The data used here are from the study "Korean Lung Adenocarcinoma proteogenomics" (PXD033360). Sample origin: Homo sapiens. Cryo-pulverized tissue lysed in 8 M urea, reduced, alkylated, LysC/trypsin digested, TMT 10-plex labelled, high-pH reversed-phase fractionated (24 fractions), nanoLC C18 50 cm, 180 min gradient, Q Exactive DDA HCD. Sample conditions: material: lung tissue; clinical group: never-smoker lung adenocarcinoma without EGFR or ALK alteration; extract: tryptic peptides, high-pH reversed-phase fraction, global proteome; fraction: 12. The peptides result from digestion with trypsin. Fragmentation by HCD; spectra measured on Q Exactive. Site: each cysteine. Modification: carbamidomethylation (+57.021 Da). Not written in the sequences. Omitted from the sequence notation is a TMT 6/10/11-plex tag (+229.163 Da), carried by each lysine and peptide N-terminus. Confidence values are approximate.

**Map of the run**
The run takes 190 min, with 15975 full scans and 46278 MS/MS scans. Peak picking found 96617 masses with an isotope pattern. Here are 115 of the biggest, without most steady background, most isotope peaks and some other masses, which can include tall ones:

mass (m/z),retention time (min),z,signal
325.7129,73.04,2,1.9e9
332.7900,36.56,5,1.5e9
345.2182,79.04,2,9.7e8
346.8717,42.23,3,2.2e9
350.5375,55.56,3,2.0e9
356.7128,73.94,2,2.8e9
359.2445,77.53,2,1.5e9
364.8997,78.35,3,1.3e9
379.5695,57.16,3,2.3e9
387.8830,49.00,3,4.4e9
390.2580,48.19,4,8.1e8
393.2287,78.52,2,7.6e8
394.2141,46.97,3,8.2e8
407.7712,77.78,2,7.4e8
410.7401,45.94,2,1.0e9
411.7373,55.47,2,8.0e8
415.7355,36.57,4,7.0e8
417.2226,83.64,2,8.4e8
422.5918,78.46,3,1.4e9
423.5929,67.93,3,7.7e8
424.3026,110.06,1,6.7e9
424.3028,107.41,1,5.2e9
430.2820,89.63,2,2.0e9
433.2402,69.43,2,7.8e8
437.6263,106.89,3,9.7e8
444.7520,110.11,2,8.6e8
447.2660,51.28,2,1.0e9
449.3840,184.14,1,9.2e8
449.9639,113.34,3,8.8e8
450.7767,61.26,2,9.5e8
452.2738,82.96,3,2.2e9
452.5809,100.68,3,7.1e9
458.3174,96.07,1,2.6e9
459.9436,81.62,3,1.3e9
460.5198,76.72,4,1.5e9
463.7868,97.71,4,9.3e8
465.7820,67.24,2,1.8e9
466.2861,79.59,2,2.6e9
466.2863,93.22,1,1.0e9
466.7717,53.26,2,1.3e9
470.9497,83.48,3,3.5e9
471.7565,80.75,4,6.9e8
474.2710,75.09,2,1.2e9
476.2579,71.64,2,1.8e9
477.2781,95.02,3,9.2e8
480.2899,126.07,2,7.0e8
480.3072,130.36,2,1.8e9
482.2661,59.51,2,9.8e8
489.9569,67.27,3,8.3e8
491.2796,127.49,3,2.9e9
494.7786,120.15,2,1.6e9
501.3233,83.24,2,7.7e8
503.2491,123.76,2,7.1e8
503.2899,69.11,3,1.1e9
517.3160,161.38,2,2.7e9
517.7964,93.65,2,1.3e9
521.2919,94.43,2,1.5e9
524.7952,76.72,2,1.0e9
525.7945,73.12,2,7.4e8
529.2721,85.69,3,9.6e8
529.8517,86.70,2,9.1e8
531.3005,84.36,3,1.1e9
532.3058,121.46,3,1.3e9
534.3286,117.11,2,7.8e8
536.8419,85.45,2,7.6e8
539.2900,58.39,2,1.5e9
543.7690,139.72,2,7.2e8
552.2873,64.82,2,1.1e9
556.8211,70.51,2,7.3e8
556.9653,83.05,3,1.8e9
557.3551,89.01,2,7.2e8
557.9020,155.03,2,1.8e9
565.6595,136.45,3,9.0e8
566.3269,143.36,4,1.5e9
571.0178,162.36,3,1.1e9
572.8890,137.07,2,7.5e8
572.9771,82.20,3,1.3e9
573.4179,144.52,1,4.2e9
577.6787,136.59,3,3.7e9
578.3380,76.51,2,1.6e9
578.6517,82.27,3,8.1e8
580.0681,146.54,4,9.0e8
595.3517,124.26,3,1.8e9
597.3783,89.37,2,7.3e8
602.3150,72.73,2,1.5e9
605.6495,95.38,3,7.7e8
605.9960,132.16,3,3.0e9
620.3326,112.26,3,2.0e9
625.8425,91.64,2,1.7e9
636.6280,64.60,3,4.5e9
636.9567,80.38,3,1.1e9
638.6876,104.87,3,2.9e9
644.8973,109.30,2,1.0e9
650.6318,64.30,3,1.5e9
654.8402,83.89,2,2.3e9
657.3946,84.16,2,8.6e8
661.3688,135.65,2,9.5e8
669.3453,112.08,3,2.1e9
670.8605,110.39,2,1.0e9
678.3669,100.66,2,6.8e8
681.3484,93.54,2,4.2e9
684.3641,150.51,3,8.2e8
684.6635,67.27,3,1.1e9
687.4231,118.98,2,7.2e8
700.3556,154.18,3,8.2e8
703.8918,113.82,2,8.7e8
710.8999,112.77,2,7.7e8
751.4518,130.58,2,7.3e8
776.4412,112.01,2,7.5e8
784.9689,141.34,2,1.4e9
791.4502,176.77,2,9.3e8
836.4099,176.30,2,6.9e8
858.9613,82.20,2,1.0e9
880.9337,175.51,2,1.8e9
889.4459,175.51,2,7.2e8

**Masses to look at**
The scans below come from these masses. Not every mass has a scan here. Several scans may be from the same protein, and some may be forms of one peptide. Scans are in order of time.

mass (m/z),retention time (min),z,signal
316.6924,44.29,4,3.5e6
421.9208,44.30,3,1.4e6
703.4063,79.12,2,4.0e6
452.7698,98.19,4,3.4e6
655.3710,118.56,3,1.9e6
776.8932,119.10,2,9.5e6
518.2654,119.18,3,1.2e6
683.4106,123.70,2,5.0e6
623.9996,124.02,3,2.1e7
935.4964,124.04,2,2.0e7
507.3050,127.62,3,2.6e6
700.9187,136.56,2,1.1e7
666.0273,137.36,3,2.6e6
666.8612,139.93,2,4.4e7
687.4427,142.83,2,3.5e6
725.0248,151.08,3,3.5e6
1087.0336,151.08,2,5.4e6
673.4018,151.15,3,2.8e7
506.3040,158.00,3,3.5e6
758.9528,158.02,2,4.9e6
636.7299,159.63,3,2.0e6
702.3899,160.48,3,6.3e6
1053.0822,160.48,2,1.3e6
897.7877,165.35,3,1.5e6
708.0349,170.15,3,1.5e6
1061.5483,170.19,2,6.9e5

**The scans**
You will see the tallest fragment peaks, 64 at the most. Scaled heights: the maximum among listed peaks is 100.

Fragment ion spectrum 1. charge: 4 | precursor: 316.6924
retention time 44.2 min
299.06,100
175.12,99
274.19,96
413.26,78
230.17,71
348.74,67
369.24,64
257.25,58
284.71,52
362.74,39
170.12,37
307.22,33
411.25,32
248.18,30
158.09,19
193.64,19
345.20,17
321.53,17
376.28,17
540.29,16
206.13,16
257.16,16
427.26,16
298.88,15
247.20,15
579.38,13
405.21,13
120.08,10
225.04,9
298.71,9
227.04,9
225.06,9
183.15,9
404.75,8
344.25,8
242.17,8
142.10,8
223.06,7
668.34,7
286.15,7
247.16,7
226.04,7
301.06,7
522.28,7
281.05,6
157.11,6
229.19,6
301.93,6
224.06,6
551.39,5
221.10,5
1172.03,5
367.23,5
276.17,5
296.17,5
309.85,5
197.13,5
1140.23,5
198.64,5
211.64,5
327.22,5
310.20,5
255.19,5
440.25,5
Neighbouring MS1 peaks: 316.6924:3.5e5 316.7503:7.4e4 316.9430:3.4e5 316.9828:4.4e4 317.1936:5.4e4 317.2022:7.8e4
Likeliest peptide: RPLQEHVR (secure, 99%)
From: Agrin (AGRN, O00468)
Fragment matches:
157.11 → y1-H2O
158.09 → y1-NH3
175.12 → y1
193.64 → b1²⁺
206.13 → y3²⁺
230.17 → tag ion
242.17 → b2²⁺
257.16 → y2-NH3
274.19 → y2
298.71 → b3²⁺
362.74 → b4²⁺
411.25 → y3
427.26 → b5²⁺
522.28 → y4-H2O
540.29 → y4
579.38 → b3-NH3
668.34 → y5

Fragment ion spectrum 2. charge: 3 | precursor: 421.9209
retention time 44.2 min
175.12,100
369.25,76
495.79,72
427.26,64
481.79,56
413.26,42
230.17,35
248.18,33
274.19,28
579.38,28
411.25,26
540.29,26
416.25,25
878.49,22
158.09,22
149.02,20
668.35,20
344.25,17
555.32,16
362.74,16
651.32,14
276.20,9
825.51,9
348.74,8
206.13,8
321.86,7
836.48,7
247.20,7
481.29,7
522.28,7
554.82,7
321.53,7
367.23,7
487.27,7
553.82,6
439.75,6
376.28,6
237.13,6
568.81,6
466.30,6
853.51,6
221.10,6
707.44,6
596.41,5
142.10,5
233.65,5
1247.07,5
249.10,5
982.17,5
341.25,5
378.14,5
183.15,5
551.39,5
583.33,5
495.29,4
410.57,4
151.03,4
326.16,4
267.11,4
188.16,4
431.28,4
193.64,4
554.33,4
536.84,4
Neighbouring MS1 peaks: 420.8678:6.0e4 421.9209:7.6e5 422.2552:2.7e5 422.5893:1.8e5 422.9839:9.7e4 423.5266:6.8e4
The same neutral mass as scan 1, at another charge and at about the same time. The peaks in common include that scan's b4²⁺, b5²⁺, y1, y2, y3, y3²⁺, y4 and y5.
Likeliest peptide: RPLQEHVR (secure, 99%)
From: Agrin (AGRN, O00468)
Fragment matches:
158.09 → y1-NH3
175.12 → y1
193.64 → b1²⁺
206.13 → y3²⁺
230.17 → tag ion
233.65 → b2-NH3²⁺
237.13 → internal HV
249.10 → internal EH-H2O
267.11 → internal EH
274.19 → y2
326.16 → y5-NH3²⁺
362.74 → b4²⁺
411.25 → y3
416.25 → precursor-NH3³⁺
427.26 → b5²⁺
439.75 → y7²⁺
466.30 → b2-NH3
487.27 → b6-NH3²⁺
495.79 → b6²⁺
522.28 → y4-H2O
540.29 → y4
579.38 → b3-NH3
596.41 → b3
651.32 → y5-NH3
668.35 → y5
707.44 → b4-NH3
825.51 → a5
836.48 → b5-NH3
853.51 → b5
878.49 → y7

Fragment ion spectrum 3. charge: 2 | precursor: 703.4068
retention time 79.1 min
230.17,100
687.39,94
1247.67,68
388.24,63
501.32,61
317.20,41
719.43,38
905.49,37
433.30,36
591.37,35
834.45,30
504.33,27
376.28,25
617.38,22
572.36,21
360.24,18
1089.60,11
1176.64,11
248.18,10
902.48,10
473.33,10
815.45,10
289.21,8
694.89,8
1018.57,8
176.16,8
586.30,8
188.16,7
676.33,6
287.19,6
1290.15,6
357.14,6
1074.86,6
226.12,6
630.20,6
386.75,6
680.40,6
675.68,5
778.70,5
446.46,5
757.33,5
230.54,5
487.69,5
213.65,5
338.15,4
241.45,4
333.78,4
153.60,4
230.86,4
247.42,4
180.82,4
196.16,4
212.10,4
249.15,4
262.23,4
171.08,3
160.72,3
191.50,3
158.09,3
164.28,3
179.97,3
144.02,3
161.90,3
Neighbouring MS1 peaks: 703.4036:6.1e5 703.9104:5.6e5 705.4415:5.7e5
Likeliest peptide: SALADQSAGK (secure, 99%)
From: Kinesin-like protein KIF13B (KIF13B, Q9NQT8)
Fragment matches:
230.17 → tag ion
289.21 → a1
317.20 → b1
360.24 → a2
376.28 → y1
388.24 → b2
433.30 → y2
473.33 → a3
501.32 → b3
504.33 → y3
572.36 → b4
591.37 → y4
687.39 → b5
694.89 → precursor-NH3²⁺
719.43 → y5
815.45 → b6
834.45 → y6
902.48 → b7
905.49 → y7
1018.57 → y8
1089.60 → y9

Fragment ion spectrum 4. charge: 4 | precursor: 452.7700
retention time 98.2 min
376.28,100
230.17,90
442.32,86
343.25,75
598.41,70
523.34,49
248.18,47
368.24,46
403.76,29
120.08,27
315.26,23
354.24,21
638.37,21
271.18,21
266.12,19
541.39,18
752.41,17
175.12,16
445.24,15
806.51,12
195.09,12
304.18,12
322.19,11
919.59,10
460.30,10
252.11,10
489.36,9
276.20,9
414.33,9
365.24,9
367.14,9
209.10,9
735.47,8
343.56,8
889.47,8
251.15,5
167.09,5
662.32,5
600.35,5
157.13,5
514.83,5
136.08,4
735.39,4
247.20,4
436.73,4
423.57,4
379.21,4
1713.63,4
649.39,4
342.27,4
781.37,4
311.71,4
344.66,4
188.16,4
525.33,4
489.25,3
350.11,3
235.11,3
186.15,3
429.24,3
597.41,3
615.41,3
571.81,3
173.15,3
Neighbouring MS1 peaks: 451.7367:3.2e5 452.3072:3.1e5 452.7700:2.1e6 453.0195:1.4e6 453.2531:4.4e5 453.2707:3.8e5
Likeliest peptide: IVVGHAIHNDFK (secure, 99%)
From: Interferon-stimulated 20 kDa exonuclease-like 2 (ISG20L2, Q9H9L3)
Fragment matches:
120.08 → imm F
167.09 → internal GH-CO
195.09 → internal GH
209.10 → internal HA
230.17 → tag ion
251.15 → internal IH
252.11 → internal HN
266.12 → internal GHA
315.26 → a1
322.19 → internal HAI
343.25 → b1
367.14 → internal HND
368.24 → b5²⁺
376.28 → y1
379.21 → internal GHAI
403.76 → b6²⁺
414.33 → a2
429.24 → b10³⁺
436.73 → y5-NH3²⁺
442.32 → b2
445.24 → y5²⁺
460.30 → b7²⁺
523.34 → y2
541.39 → b3
598.41 → b4
638.37 → y3
735.39 → y4-NH3
735.47 → b5
752.41 → y4
806.51 → b6
889.47 → y5
919.59 → b7

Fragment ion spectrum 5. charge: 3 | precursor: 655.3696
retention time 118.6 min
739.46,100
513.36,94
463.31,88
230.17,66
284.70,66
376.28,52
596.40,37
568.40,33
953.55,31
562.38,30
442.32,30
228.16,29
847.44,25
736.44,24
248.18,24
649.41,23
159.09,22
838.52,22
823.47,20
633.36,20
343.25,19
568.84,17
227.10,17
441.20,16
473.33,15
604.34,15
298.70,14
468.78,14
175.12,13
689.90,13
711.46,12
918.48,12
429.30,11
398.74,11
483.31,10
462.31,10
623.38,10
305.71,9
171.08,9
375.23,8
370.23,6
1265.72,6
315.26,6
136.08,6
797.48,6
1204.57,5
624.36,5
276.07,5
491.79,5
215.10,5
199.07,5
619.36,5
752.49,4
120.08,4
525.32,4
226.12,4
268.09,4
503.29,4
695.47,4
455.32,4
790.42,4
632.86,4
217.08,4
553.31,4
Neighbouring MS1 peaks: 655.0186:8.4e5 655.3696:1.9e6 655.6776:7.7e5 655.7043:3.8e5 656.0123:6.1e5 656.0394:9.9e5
Likeliest peptide: IVAPEVDTSSSSVSK (secure, 99%)
From: Kinesin-like protein KIF13B (KIF13B, Q9NQT8)
Fragment matches:
199.07 → internal DT-H2O
215.10 → internal VD
217.08 → internal DT
227.10 → internal PE
230.17 → tag ion
315.26 → a1
343.25 → b1
376.28 → y1
441.20 → internal PEVD
442.32 → b2
463.31 → y2
513.36 → b3
562.38 → y3
649.41 → y4
711.46 → a5
736.44 → y5
739.46 → b5
823.47 → y6
838.52 → b6
953.55 → b7

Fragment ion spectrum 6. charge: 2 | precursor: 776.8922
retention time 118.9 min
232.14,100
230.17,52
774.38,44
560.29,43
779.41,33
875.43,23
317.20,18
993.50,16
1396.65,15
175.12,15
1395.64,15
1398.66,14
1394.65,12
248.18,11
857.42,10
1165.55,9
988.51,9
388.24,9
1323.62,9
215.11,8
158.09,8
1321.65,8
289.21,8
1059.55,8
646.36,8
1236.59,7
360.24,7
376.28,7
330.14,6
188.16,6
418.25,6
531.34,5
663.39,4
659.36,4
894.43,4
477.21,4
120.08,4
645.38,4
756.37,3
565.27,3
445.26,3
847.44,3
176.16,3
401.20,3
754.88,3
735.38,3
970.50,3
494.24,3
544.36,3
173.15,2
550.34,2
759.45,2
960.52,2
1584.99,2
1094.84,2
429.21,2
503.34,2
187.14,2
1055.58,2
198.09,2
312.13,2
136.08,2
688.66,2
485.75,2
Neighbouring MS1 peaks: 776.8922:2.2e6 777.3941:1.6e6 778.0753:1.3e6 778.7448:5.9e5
Likeliest peptide: SAGDVDTLAFDGR (secure, 99%)
From: Agrin (AGRN, O00468)
Fragment matches:
120.08 → imm F
158.09 → y1-NH3
175.12 → y1
215.11 → y2-NH3
230.17 → tag ion
232.14 → y2
289.21 → a1
317.20 → b1
330.14 → y3-NH3
360.24 → a2
388.24 → b2
401.20 → internal DTLA
445.26 → b3
477.21 → y4-NH3
494.24 → y4
560.29 → b4
565.27 → y5
659.36 → b5
756.37 → b6-H2O
774.38 → b6
779.41 → y7
847.44 → a7
857.42 → b7-H2O
875.43 → b7
894.43 → y8
960.52 → a8
970.50 → b8-H2O
988.51 → b8
993.50 → y9
1059.55 → b9
1165.55 → y11
1236.59 → y12
1321.65 → b11

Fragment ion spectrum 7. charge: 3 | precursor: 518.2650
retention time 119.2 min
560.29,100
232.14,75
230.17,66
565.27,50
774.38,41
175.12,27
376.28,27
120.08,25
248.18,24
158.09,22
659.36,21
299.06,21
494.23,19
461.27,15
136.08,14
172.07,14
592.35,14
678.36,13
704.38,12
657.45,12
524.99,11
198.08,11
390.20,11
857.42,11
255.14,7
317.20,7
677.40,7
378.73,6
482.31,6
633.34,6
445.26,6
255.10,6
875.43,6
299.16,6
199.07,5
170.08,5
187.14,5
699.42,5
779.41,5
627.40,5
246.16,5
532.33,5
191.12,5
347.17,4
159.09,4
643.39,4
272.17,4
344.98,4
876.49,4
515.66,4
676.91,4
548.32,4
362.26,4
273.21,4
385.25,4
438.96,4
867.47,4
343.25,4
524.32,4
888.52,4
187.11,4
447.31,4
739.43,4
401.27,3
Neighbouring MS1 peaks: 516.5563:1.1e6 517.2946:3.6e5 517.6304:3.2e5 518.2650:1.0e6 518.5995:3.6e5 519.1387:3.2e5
Same neutral mass as scan 6, in a different charge state and at about the same time. Shared peaks include scan 6's b5, b6, b7, y1, y2, y4, y5 and y7.
Likeliest peptide: SAGDVDTLAFDGR (secure, 99%)
From: Agrin (AGRN, O00468)
Fragment matches:
120.08 → imm F
158.09 → y1-NH3
175.12 → y1
230.17 → tag ion
232.14 → y2
317.20 → b1
347.17 → y3
445.26 → b3
494.23 → y4
560.29 → b4
565.27 → y5
659.36 → b5
678.36 → y6
774.38 → b6
779.41 → y7
857.42 → b7-H2O
875.43 → b7

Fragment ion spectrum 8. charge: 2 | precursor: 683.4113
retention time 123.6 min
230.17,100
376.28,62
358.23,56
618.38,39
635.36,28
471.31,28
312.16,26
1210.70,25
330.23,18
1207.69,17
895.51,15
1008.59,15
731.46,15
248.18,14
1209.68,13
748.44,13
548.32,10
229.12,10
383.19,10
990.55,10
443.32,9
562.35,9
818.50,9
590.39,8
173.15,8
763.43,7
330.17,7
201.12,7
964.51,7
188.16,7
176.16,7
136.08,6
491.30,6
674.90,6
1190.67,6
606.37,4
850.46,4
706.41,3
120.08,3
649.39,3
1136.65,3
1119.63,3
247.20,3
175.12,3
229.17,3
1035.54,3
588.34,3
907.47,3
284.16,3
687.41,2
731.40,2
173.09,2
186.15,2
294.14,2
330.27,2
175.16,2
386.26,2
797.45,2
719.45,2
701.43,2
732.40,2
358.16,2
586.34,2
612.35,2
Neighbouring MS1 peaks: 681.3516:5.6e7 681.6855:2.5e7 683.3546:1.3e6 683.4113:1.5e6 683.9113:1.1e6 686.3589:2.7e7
Likeliest peptide: QLFISGDK (secure, 99%)
From: Eukaryotic peptide chain release factor subunit 1 (ETF1, P62495)
Fragment matches:
120.08 → imm F
201.12 → internal IS
230.17 → tag ion
330.23 → a1
358.23 → b1
376.28 → y1
443.32 → a2
471.31 → b2
491.30 → y2
548.32 → y3
590.39 → a3
618.38 → b3
635.36 → y4
674.90 → precursor-NH3²⁺
731.46 → b4
748.44 → y5
818.50 → b5
895.51 → y6
990.55 → b7
1008.59 → y7

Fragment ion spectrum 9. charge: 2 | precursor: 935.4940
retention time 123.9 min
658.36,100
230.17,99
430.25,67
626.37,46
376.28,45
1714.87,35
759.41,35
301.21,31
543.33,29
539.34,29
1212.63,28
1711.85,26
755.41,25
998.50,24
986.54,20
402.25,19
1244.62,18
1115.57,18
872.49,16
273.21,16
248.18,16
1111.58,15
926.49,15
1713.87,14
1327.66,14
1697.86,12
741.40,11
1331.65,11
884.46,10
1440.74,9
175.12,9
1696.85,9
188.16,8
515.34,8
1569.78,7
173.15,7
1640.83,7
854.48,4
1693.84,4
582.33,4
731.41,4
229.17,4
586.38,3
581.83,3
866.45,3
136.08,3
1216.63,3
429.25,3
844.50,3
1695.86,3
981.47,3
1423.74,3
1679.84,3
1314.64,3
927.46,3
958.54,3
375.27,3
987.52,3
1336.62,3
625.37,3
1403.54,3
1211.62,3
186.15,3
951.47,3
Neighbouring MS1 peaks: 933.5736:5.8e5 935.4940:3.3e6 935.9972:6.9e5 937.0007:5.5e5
Likeliest peptide: AELDTLNEESYK (secure, 99%)
From: 14-3-3 protein beta/alpha (YWHAB, P31946)
Fragment matches:
136.08 → imm Y
230.17 → tag ion
273.21 → a1
301.21 → b1
376.28 → y1
402.25 → a2
430.25 → b2
515.34 → a3
539.34 → y2
543.33 → b3
626.37 → y3
658.36 → b4
731.41 → a5
741.40 → b5-H2O
755.41 → y4
759.41 → b5
844.50 → a6
854.48 → b6-H2O
866.45 → y5-H2O
872.49 → b6
884.46 → y5
926.49 → precursor-H2O²⁺
958.54 → a7
981.47 → y6-NH3
986.54 → b7
998.50 → y6
1111.58 → y7
1115.57 → b8
1212.63 → y8
1216.63 → a9
1244.62 → b9
1327.66 → y9
1331.65 → b10
1440.74 → y10
1569.78 → y11

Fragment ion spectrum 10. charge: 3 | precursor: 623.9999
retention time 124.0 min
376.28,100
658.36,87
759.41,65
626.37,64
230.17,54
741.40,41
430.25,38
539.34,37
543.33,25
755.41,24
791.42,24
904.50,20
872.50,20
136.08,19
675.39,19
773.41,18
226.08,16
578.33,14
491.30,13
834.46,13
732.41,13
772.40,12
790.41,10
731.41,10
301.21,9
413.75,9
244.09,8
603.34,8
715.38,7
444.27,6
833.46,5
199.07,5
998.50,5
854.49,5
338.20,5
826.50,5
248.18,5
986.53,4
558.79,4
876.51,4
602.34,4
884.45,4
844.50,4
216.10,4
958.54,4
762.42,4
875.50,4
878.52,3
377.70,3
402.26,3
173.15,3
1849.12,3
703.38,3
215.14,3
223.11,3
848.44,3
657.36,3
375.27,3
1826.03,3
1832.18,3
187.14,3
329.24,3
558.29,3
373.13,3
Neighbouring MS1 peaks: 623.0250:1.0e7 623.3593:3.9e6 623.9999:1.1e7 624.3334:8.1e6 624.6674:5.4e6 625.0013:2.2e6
The same neutral mass as scan 9, in a different charge state and at about the same time. The peaks in common include scan 9's b6, b7, y1, y2, y3, y4, y5 and y6.
Likeliest peptide: AELDTLNEESYK (secure, 99%)
From: 14-3-3 protein beta/alpha (YWHAB, P31946)
Fragment matches:
136.08 → imm Y
187.14 → internal TL-CO
215.14 → internal TL
216.10 → internal NE-CO
226.08 → internal NE-H2O
230.17 → tag ion
244.09 → internal NE
301.21 → b1
373.13 → internal NEE
376.28 → y1
402.26 → a2
430.25 → b2
539.34 → y2
543.33 → b3
626.37 → y3
658.36 → b4
731.41 → a5
741.40 → b5-H2O
755.41 → y4
759.41 → b5
844.50 → a6
854.49 → b6-H2O
872.50 → b6
884.45 → y5
958.54 → a7
986.53 → b7
998.50 → y6

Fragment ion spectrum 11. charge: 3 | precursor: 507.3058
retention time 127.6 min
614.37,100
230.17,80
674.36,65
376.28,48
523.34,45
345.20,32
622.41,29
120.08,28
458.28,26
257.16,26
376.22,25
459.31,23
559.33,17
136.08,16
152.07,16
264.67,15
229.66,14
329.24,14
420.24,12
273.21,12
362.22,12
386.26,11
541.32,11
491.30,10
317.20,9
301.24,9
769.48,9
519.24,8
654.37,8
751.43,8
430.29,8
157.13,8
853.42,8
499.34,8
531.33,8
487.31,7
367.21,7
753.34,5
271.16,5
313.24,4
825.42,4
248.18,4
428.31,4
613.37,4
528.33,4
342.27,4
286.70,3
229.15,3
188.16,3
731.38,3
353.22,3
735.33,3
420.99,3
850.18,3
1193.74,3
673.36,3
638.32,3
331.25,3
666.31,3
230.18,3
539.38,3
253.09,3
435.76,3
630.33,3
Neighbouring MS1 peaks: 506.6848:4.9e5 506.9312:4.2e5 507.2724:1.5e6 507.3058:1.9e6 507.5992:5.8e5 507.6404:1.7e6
Likeliest peptide: VVADHFVFK (secure, 99%)
From: DGAT1/2-independent enzyme synthesizing storage lipids (TMEM68, Q96MH6)
Fragment matches:
120.08 → imm F
230.17 → tag ion
301.24 → a1
329.24 → b1
367.21 → b5-H2O²⁺
376.22 → b5²⁺
376.28 → y1
428.31 → b2
499.34 → b3
523.34 → y2
614.37 → b4
622.41 → y3
751.43 → b5
769.48 → y4

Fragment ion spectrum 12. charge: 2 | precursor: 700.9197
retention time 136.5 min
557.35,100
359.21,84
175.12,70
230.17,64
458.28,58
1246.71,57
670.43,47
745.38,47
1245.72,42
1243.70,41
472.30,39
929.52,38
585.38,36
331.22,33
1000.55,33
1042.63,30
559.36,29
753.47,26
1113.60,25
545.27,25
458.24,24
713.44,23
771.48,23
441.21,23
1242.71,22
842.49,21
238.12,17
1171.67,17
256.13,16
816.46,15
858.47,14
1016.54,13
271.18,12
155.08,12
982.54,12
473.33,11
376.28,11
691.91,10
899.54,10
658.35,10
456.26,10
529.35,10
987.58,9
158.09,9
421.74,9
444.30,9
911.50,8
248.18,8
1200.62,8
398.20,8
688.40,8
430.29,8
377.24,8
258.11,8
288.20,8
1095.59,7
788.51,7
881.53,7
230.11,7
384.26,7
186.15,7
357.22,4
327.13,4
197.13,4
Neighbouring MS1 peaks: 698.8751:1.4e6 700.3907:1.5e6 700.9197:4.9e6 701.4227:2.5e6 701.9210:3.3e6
Likeliest peptide: ELLQESALIR (secure, 99%)
From: Heat shock protein 75 kDa, mitochondrial (TRAP1, Q12931)
Fragment matches:
158.09 → y1-NH3
175.12 → y1
230.17 → tag ion
271.18 → y2-NH3
288.20 → y2
331.22 → a1
359.21 → b1
384.26 → y3-NH3
444.30 → a2
472.30 → b2
559.36 → y5
585.38 → b3
688.40 → y6
691.91 → precursor-H2O²⁺
713.44 → b4
816.46 → y7
842.49 → b5
911.50 → b6-H2O
929.52 → b6
982.54 → b7-H2O
1000.55 → b7
1042.63 → y9

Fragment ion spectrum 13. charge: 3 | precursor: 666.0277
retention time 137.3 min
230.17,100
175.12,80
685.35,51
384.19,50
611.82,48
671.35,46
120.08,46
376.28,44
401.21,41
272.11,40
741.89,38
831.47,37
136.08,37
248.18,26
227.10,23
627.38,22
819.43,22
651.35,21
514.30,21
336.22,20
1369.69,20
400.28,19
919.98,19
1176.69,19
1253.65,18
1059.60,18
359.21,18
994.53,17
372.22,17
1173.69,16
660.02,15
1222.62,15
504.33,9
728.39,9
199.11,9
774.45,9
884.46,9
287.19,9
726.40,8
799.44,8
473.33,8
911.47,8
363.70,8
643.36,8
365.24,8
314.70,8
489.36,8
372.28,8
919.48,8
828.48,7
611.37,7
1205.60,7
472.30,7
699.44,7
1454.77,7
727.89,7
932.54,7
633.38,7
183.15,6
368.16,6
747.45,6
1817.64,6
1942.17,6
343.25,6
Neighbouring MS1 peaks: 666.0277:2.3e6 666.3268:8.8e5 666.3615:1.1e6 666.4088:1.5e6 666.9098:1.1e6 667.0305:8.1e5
Likeliest peptide: ELRDTGTYGFLLPER (secure, 99%)
From: Carboxypeptidase B2 (CPB2, Q96IY4)
Fragment matches:
120.08 → imm F
136.08 → imm Y
175.12 → y1
199.11 → internal PE-CO
227.10 → internal PE
230.17 → tag ion
314.70 → b3²⁺
359.21 → b1
363.70 → b4-NH3²⁺
368.16 → internal YGF
372.22 → b4²⁺
384.19 → y3-NH3
401.21 → y3
472.30 → b2
514.30 → y4
611.37 → b3-NH3
611.82 → b9²⁺
627.38 → y5
660.02 → precursor-H2O³⁺
685.35 → b10²⁺
726.40 → b4-NH3
741.89 → b11²⁺
774.45 → y6
819.43 → y14²⁺
831.47 → y7
884.46 → b6-NH3
994.53 → y8
1205.60 → b9-NH3
1222.62 → b9
1253.65 → y11
1369.69 → b10

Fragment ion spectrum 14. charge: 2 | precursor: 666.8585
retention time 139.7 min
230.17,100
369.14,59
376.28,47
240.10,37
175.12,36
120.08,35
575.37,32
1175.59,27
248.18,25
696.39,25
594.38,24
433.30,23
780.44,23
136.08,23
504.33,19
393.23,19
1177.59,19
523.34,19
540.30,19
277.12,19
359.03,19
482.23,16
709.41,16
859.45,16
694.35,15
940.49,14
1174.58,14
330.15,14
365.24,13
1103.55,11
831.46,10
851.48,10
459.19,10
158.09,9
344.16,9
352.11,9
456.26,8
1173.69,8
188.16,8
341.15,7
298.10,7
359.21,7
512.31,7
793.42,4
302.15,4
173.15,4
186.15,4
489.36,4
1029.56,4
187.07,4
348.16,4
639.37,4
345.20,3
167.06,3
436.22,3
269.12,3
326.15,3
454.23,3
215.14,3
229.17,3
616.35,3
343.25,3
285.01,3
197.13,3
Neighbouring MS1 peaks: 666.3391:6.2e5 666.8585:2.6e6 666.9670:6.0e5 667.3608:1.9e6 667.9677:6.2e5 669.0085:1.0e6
Likeliest peptide: YFVGYLGER (secure, 99%)
From: Arachidonate 5-lipoxygenase-activating protein (ALOX5AP, P20292)
Fragment matches:
120.08 → imm F
136.08 → imm Y
158.09 → y1-NH3
175.12 → y1
230.17 → tag ion
344.16 → y3-NH3
365.24 → a1
393.23 → b1
512.31 → a2
540.30 → b2
639.37 → b3
694.35 → y6
696.39 → b4
793.42 → y7
831.46 → a5
859.45 → b5
940.49 → y8
1029.56 → b7

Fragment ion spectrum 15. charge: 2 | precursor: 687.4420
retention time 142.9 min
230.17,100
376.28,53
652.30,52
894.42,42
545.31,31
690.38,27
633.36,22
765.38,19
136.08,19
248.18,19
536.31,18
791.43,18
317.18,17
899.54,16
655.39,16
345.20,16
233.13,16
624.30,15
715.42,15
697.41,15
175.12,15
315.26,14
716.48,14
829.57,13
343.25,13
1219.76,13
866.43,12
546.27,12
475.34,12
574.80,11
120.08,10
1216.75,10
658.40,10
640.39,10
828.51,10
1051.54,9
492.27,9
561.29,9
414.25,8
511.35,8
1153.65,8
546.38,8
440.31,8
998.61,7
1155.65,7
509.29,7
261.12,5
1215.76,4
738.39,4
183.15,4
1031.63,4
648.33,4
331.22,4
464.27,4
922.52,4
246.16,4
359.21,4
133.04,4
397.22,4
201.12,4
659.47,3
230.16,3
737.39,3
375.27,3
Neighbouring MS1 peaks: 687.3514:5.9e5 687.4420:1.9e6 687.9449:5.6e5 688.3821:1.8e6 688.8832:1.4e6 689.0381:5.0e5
Likeliest peptide: ISDLGLAVK (secure, 99%)
From: G protein-coupled receptor kinase 5 (GRK5, P34947)
Fragment matches:
230.17 → tag ion
315.26 → a1
343.25 → b1
376.28 → y1
475.34 → y2
545.31 → b3
546.38 → y3
640.39 → b4-H2O
658.40 → b4
659.47 → y4
697.41 → b5-H2O
715.42 → b5
716.48 → y5
828.51 → b6
829.57 → y6
899.54 → b7
998.61 → b8
1031.63 → y8

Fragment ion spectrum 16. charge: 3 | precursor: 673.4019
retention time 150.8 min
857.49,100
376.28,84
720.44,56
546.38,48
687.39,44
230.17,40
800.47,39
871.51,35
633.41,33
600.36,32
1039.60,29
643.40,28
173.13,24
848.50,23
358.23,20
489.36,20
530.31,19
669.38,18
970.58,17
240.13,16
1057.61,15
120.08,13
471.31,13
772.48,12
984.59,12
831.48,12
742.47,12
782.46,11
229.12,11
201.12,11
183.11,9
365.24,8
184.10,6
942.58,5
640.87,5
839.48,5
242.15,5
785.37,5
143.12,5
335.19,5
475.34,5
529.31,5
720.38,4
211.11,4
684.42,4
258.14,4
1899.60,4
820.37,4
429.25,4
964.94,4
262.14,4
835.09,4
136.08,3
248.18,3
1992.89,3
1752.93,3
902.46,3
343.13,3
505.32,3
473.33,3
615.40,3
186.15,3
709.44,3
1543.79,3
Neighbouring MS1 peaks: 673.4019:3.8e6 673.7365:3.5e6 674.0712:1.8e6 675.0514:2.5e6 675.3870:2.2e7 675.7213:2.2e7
Likeliest peptide: QLESLGISLQSSGIK (secure, 99%)
From: Kinesin-like protein KIF13B (KIF13B, Q9NQT8)
Fragment matches:
173.13 → internal SL-CO
183.11 → internal SL-H2O
201.12 → internal SL
230.17 → tag ion
240.13 → internal SLG-H2O
242.15 → internal LQ
258.14 → internal SLG
358.23 → b1
376.28 → y1
471.31 → b2
489.36 → y2
546.38 → y3
600.36 → b3
615.40 → y4-H2O
633.41 → y4
669.38 → b4-H2O
687.39 → b4
720.44 → y5
772.48 → a5
782.46 → b5-H2O
800.47 → b5
831.48 → y6-NH3
839.48 → b6-H2O
848.50 → y6
857.49 → b6
942.58 → a7
970.58 → b7
1039.60 → b8-H2O
1057.61 → b8

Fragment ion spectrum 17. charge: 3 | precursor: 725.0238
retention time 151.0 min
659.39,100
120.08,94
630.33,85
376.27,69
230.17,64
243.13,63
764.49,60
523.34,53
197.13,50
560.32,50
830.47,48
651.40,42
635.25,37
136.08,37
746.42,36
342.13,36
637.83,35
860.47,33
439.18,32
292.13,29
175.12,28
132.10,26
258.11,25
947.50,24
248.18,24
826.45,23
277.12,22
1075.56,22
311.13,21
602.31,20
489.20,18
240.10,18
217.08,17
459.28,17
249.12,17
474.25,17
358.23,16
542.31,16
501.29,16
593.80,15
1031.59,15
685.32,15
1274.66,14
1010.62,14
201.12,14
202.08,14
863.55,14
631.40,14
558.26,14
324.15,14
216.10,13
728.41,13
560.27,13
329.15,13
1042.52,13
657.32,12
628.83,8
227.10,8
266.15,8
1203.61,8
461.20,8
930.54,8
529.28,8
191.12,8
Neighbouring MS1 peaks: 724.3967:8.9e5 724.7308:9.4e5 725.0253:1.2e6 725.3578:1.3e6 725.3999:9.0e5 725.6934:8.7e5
Likeliest peptide: QTTVSNSQQAYQEAFEI (secure, 99%)
From: 14-3-3 protein beta/alpha (YWHAB, P31946)
Fragment matches:
120.08 → imm F
132.10 → y1
136.08 → imm Y
230.17 → tag ion
243.13 → y2-H2O
311.13 → internal QEA-H2O
329.15 → internal QEA
358.23 → b1
459.28 → b2
542.31 → b3-H2O
560.32 → b3
631.40 → a4
659.39 → b4
728.41 → b5-H2O
746.42 → b5
860.47 → b6
947.50 → b7
1075.56 → b8
1203.61 → b9
1274.66 → b10

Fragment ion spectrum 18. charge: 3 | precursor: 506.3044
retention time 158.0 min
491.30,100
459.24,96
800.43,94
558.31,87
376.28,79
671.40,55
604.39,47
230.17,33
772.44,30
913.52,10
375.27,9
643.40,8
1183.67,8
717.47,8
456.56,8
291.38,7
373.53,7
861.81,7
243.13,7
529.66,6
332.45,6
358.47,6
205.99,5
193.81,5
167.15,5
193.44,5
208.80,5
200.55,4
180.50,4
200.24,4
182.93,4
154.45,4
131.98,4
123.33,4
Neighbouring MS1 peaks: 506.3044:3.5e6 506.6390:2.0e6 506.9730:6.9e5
Likeliest peptide: NDVLELLDK (secure, 99%)
From: 14-3-3 protein beta/alpha (YWHAB, P31946)
Fragment matches:
230.17 → tag ion
243.13 → internal LE
376.28 → y1
459.24 → b2
491.30 → y2
558.31 → b3
604.39 → y3
643.40 → a4
671.40 → b4
717.47 → y4
772.44 → a5
800.43 → b5
913.52 → b6

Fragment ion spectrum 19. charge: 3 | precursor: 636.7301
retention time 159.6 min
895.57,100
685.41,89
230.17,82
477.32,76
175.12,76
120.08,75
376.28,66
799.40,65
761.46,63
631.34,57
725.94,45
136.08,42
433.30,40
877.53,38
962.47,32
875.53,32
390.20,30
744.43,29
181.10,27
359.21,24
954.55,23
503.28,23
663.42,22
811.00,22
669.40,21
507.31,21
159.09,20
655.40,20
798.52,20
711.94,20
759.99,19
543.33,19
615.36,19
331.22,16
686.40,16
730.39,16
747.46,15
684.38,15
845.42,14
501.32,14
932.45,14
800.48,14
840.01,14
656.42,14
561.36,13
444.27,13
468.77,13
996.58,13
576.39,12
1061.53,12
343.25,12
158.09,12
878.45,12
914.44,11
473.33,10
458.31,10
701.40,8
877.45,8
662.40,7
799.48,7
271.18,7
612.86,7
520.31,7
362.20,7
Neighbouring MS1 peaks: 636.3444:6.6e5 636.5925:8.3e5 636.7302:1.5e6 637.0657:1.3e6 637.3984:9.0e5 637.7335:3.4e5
Likeliest peptide: CLQLLRPGGILAVLR (secure, 99%)
From: Catechol O-methyltransferase domain-containing protein 1 (COMTD1, Q86VU5)
Fragment matches:
158.09 → y1-NH3
175.12 → y1
230.17 → tag ion
271.18 → y2-NH3
362.20 → a1
390.20 → b1
458.31 → y4
503.28 → b2
507.31 → b6²⁺
612.86 → b9²⁺
631.34 → b3
669.40 → b10²⁺
725.94 → b11²⁺
744.43 → b4
759.99 → y14²⁺
761.46 → b12²⁺
798.52 → y8
811.00 → b13²⁺
895.57 → y9
996.58 → b6-NH3

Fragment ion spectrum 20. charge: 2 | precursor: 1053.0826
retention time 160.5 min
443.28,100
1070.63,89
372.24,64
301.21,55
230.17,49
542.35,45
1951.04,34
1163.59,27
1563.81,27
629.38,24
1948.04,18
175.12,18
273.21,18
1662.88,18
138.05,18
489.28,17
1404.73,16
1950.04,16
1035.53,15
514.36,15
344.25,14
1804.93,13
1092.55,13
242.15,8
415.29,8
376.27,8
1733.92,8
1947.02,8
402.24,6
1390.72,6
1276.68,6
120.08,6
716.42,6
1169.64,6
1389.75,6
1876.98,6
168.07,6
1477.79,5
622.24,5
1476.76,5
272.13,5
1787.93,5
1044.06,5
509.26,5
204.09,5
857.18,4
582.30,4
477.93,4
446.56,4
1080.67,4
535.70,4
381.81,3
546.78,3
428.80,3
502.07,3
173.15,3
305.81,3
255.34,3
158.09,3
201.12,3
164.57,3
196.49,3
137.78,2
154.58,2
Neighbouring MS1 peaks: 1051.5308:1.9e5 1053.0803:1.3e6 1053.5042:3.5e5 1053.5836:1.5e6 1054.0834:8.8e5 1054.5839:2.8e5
Likeliest peptide: AAAVSSGFDGAIQLVSLGGR (secure, 99%)
From: Agrin (AGRN, O00468)
Fragment matches:
120.08 → imm F
158.09 → y1-NH3
175.12 → y1
201.12 → internal SL
230.17 → tag ion
242.15 → internal IQ
272.13 → y3-NH3
273.21 → a1
301.21 → b1
344.25 → a2
372.24 → b2
402.24 → y4
415.29 → a3
443.28 → b3
489.28 → y5
514.36 → a4
542.35 → b4
629.38 → b5
716.42 → b6
1035.53 → b9
1044.06 → precursor-H2O²⁺
1070.63 → y11
1092.55 → b10
1163.59 → b11
1276.68 → b12
1389.75 → y14
1404.73 → b13
1563.81 → y16
1662.88 → y17
1733.92 → y18
1787.93 → y19-NH3

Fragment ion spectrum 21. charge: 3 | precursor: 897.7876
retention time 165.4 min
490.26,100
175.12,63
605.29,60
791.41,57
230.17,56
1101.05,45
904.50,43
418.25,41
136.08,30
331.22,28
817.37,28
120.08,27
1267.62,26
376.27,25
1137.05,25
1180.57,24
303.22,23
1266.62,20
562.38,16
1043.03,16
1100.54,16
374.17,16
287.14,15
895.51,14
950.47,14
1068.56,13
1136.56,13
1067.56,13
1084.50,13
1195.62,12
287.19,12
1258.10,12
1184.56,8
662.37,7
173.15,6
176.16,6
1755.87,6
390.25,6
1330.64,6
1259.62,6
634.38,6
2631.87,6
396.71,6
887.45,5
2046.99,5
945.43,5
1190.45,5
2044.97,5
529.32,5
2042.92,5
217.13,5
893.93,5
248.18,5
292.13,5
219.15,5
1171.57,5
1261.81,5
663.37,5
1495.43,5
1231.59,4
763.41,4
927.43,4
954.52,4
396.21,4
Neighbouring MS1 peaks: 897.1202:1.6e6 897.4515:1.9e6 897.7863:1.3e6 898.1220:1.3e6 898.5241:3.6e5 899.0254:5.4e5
Likeliest peptide: TSPFELYQFFVRQPDDSVER at M+2 (secure, 99%)
From: Tyrosine--tRNA ligase, mitochondrial (YARS2, Q9Y2Z4)
Fragment matches:
120.08 → imm F
136.08 → imm Y
175.12 → y1
230.17 → tag ion
287.14 → y2-NH3
292.13 → internal YQ
303.22 → a1
331.22 → b1
374.17 → internal PFE
390.25 → a2
418.25 → b2
490.26 → y4
605.29 → y5
634.38 → a4
662.37 → b4
763.41 → a5
791.41 → b5
817.37 → y7
904.50 → b6
945.43 → y8
1043.03 → b15²⁺
1067.56 → b7
1068.56 → b7 13C
1084.50 → y9-NH3
1100.54 → b16²⁺
1101.05 → b16²⁺ 13C
1136.56 → y18²⁺
1137.05 → y18²⁺ 13C
1171.57 → y19-NH3²⁺
1195.62 → b8
1330.64 → y11-NH3

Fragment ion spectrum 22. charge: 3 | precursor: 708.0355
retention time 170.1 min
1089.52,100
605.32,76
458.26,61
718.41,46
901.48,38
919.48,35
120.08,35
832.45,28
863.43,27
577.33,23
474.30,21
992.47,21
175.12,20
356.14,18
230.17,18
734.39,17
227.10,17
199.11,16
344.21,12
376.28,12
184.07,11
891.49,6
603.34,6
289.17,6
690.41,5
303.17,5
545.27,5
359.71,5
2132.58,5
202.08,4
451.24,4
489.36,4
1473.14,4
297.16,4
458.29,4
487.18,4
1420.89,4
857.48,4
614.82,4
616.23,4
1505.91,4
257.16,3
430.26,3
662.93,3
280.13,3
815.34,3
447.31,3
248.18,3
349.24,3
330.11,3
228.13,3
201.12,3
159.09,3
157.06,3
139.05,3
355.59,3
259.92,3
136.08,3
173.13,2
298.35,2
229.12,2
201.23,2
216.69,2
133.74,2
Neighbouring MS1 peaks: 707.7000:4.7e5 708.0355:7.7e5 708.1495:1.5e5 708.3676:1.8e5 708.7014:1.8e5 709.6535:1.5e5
Likeliest peptide: NNFLNSLPEEMESLVR at M+1 (secure, 99%)
From: Leucine-rich repeat-containing protein 40 (LRRC40, Q9H9A6)
Fragment matches:
120.08 → imm F
173.13 → internal SL-CO
175.12 → y1
184.07 → internal NS-H2O
199.11 → internal PE-CO
201.12 → internal SL
202.08 → internal NS
227.10 → internal PE
228.13 → internal LN
230.17 → tag ion
257.16 → y2-NH3
344.21 → b1
356.14 → internal PEE
430.26 → a2
458.26 → b2
474.30 → y4
487.18 → internal PEEM
545.27 → y9²⁺
577.33 → a3
603.34 → y5
605.32 → b3
616.23 → internal PEEME
690.41 → a4
718.41 → b4
734.39 → y6
832.45 → b5
863.43 → y7
891.49 → a6
901.48 → b6-H2O
919.48 → b6
992.47 → y8
1089.52 → y9

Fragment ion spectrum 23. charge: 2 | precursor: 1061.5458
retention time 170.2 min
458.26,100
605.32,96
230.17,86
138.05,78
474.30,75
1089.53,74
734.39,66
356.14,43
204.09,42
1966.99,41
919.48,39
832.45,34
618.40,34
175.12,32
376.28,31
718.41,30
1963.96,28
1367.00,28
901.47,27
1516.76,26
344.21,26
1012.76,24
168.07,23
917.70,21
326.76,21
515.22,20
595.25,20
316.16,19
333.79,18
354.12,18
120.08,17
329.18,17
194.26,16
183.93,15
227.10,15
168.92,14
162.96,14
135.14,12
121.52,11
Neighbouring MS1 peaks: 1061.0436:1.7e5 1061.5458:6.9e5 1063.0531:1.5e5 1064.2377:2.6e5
Likeliest peptide: NNFLNSLPEEMESLVR at M+1 (secure, 99%)
From: Leucine-rich repeat-containing protein 40 (LRRC40, Q9H9A6)
Fragment matches:
120.08 → imm F
175.12 → y1
227.10 → internal PE
230.17 → tag ion
344.21 → b1
356.14 → internal PEE
458.26 → b2
474.30 → y4
605.32 → b3
718.41 → b4
734.39 → y6
832.45 → b5
901.47 → b6-H2O
919.48 → b6
1089.53 → y9
1516.76 → y13

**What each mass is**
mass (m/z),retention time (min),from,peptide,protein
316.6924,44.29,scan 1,RPLQEHVR,AGRN
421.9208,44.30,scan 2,RPLQEHVR,AGRN
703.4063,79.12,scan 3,SALADQSAGK,KIF13B
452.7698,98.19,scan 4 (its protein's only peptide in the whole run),IVVGHAIHNDFK,ISG20L2 (rests on one peptide)
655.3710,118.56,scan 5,IVAPEVDTSSSSVSK,KIF13B
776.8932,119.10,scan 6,SAGDVDTLAFDGR,AGRN
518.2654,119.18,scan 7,SAGDVDTLAFDGR,AGRN
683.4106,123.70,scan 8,QLFISGDK,ETF1
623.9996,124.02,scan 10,AELDTLNEESYK,YWHAB
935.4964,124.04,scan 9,AELDTLNEESYK,YWHAB
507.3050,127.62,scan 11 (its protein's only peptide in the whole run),VVADHFVFK,TMEM68 (rests on one peptide)
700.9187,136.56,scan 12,ELLQESALIR,TRAP1
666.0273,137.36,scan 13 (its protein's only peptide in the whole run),ELRDTGTYGFLLPER,CPB2 (rests on one peptide)
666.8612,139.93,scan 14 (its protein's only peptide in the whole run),YFVGYLGER,ALOX5AP (rests on one peptide)
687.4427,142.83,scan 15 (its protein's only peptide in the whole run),ISDLGLAVK,GRK5 (rests on one peptide)
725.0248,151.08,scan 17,QTTVSNSQQAYQEAFEI,YWHAB
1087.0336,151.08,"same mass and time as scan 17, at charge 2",QTTVSNSQQAYQEAFEI,YWHAB
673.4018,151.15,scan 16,QLESLGISLQSSGIK,KIF13B
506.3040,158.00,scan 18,NDVLELLDK,YWHAB
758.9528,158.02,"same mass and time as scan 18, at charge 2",NDVLELLDK,YWHAB
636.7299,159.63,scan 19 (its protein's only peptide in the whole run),CLQLLRPGGILAVLR,COMTD1 (rests on one peptide)
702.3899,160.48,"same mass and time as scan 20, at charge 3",AAAVSSGFDGAIQLVSLGGR,AGRN
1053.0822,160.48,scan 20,AAAVSSGFDGAIQLVSLGGR,AGRN
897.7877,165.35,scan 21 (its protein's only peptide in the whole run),TSPFELYQFFVRQPDDSVER at M+2,YARS2 (rests on one peptide)
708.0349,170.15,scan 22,NNFLNSLPEEMESLVR at M+1,LRRC40
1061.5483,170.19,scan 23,NNFLNSLPEEMESLVR at M+1,LRRC40

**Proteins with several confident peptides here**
- Scans 1, 2, 6, 7 and 20: 3 peptides of Agrin (AGRN, O00468). These scans cover residues 1239-1246, 1781-1800 and 1864-1876 of its 2068 residues.
- Scans 3, 5 and 16: 3 peptides of Kinesin-like protein KIF13B (KIF13B, Q9NQT8). These scans cover residues 288-297, 428-442 and 902-916 of its 1826 residues.
- Scans 9, 10, 17 and 18: 3 peptides of 14-3-3 protein beta/alpha (YWHAB, P31946). These scans cover residues 97-105, 141-157 and 203-214 of its 246 residues.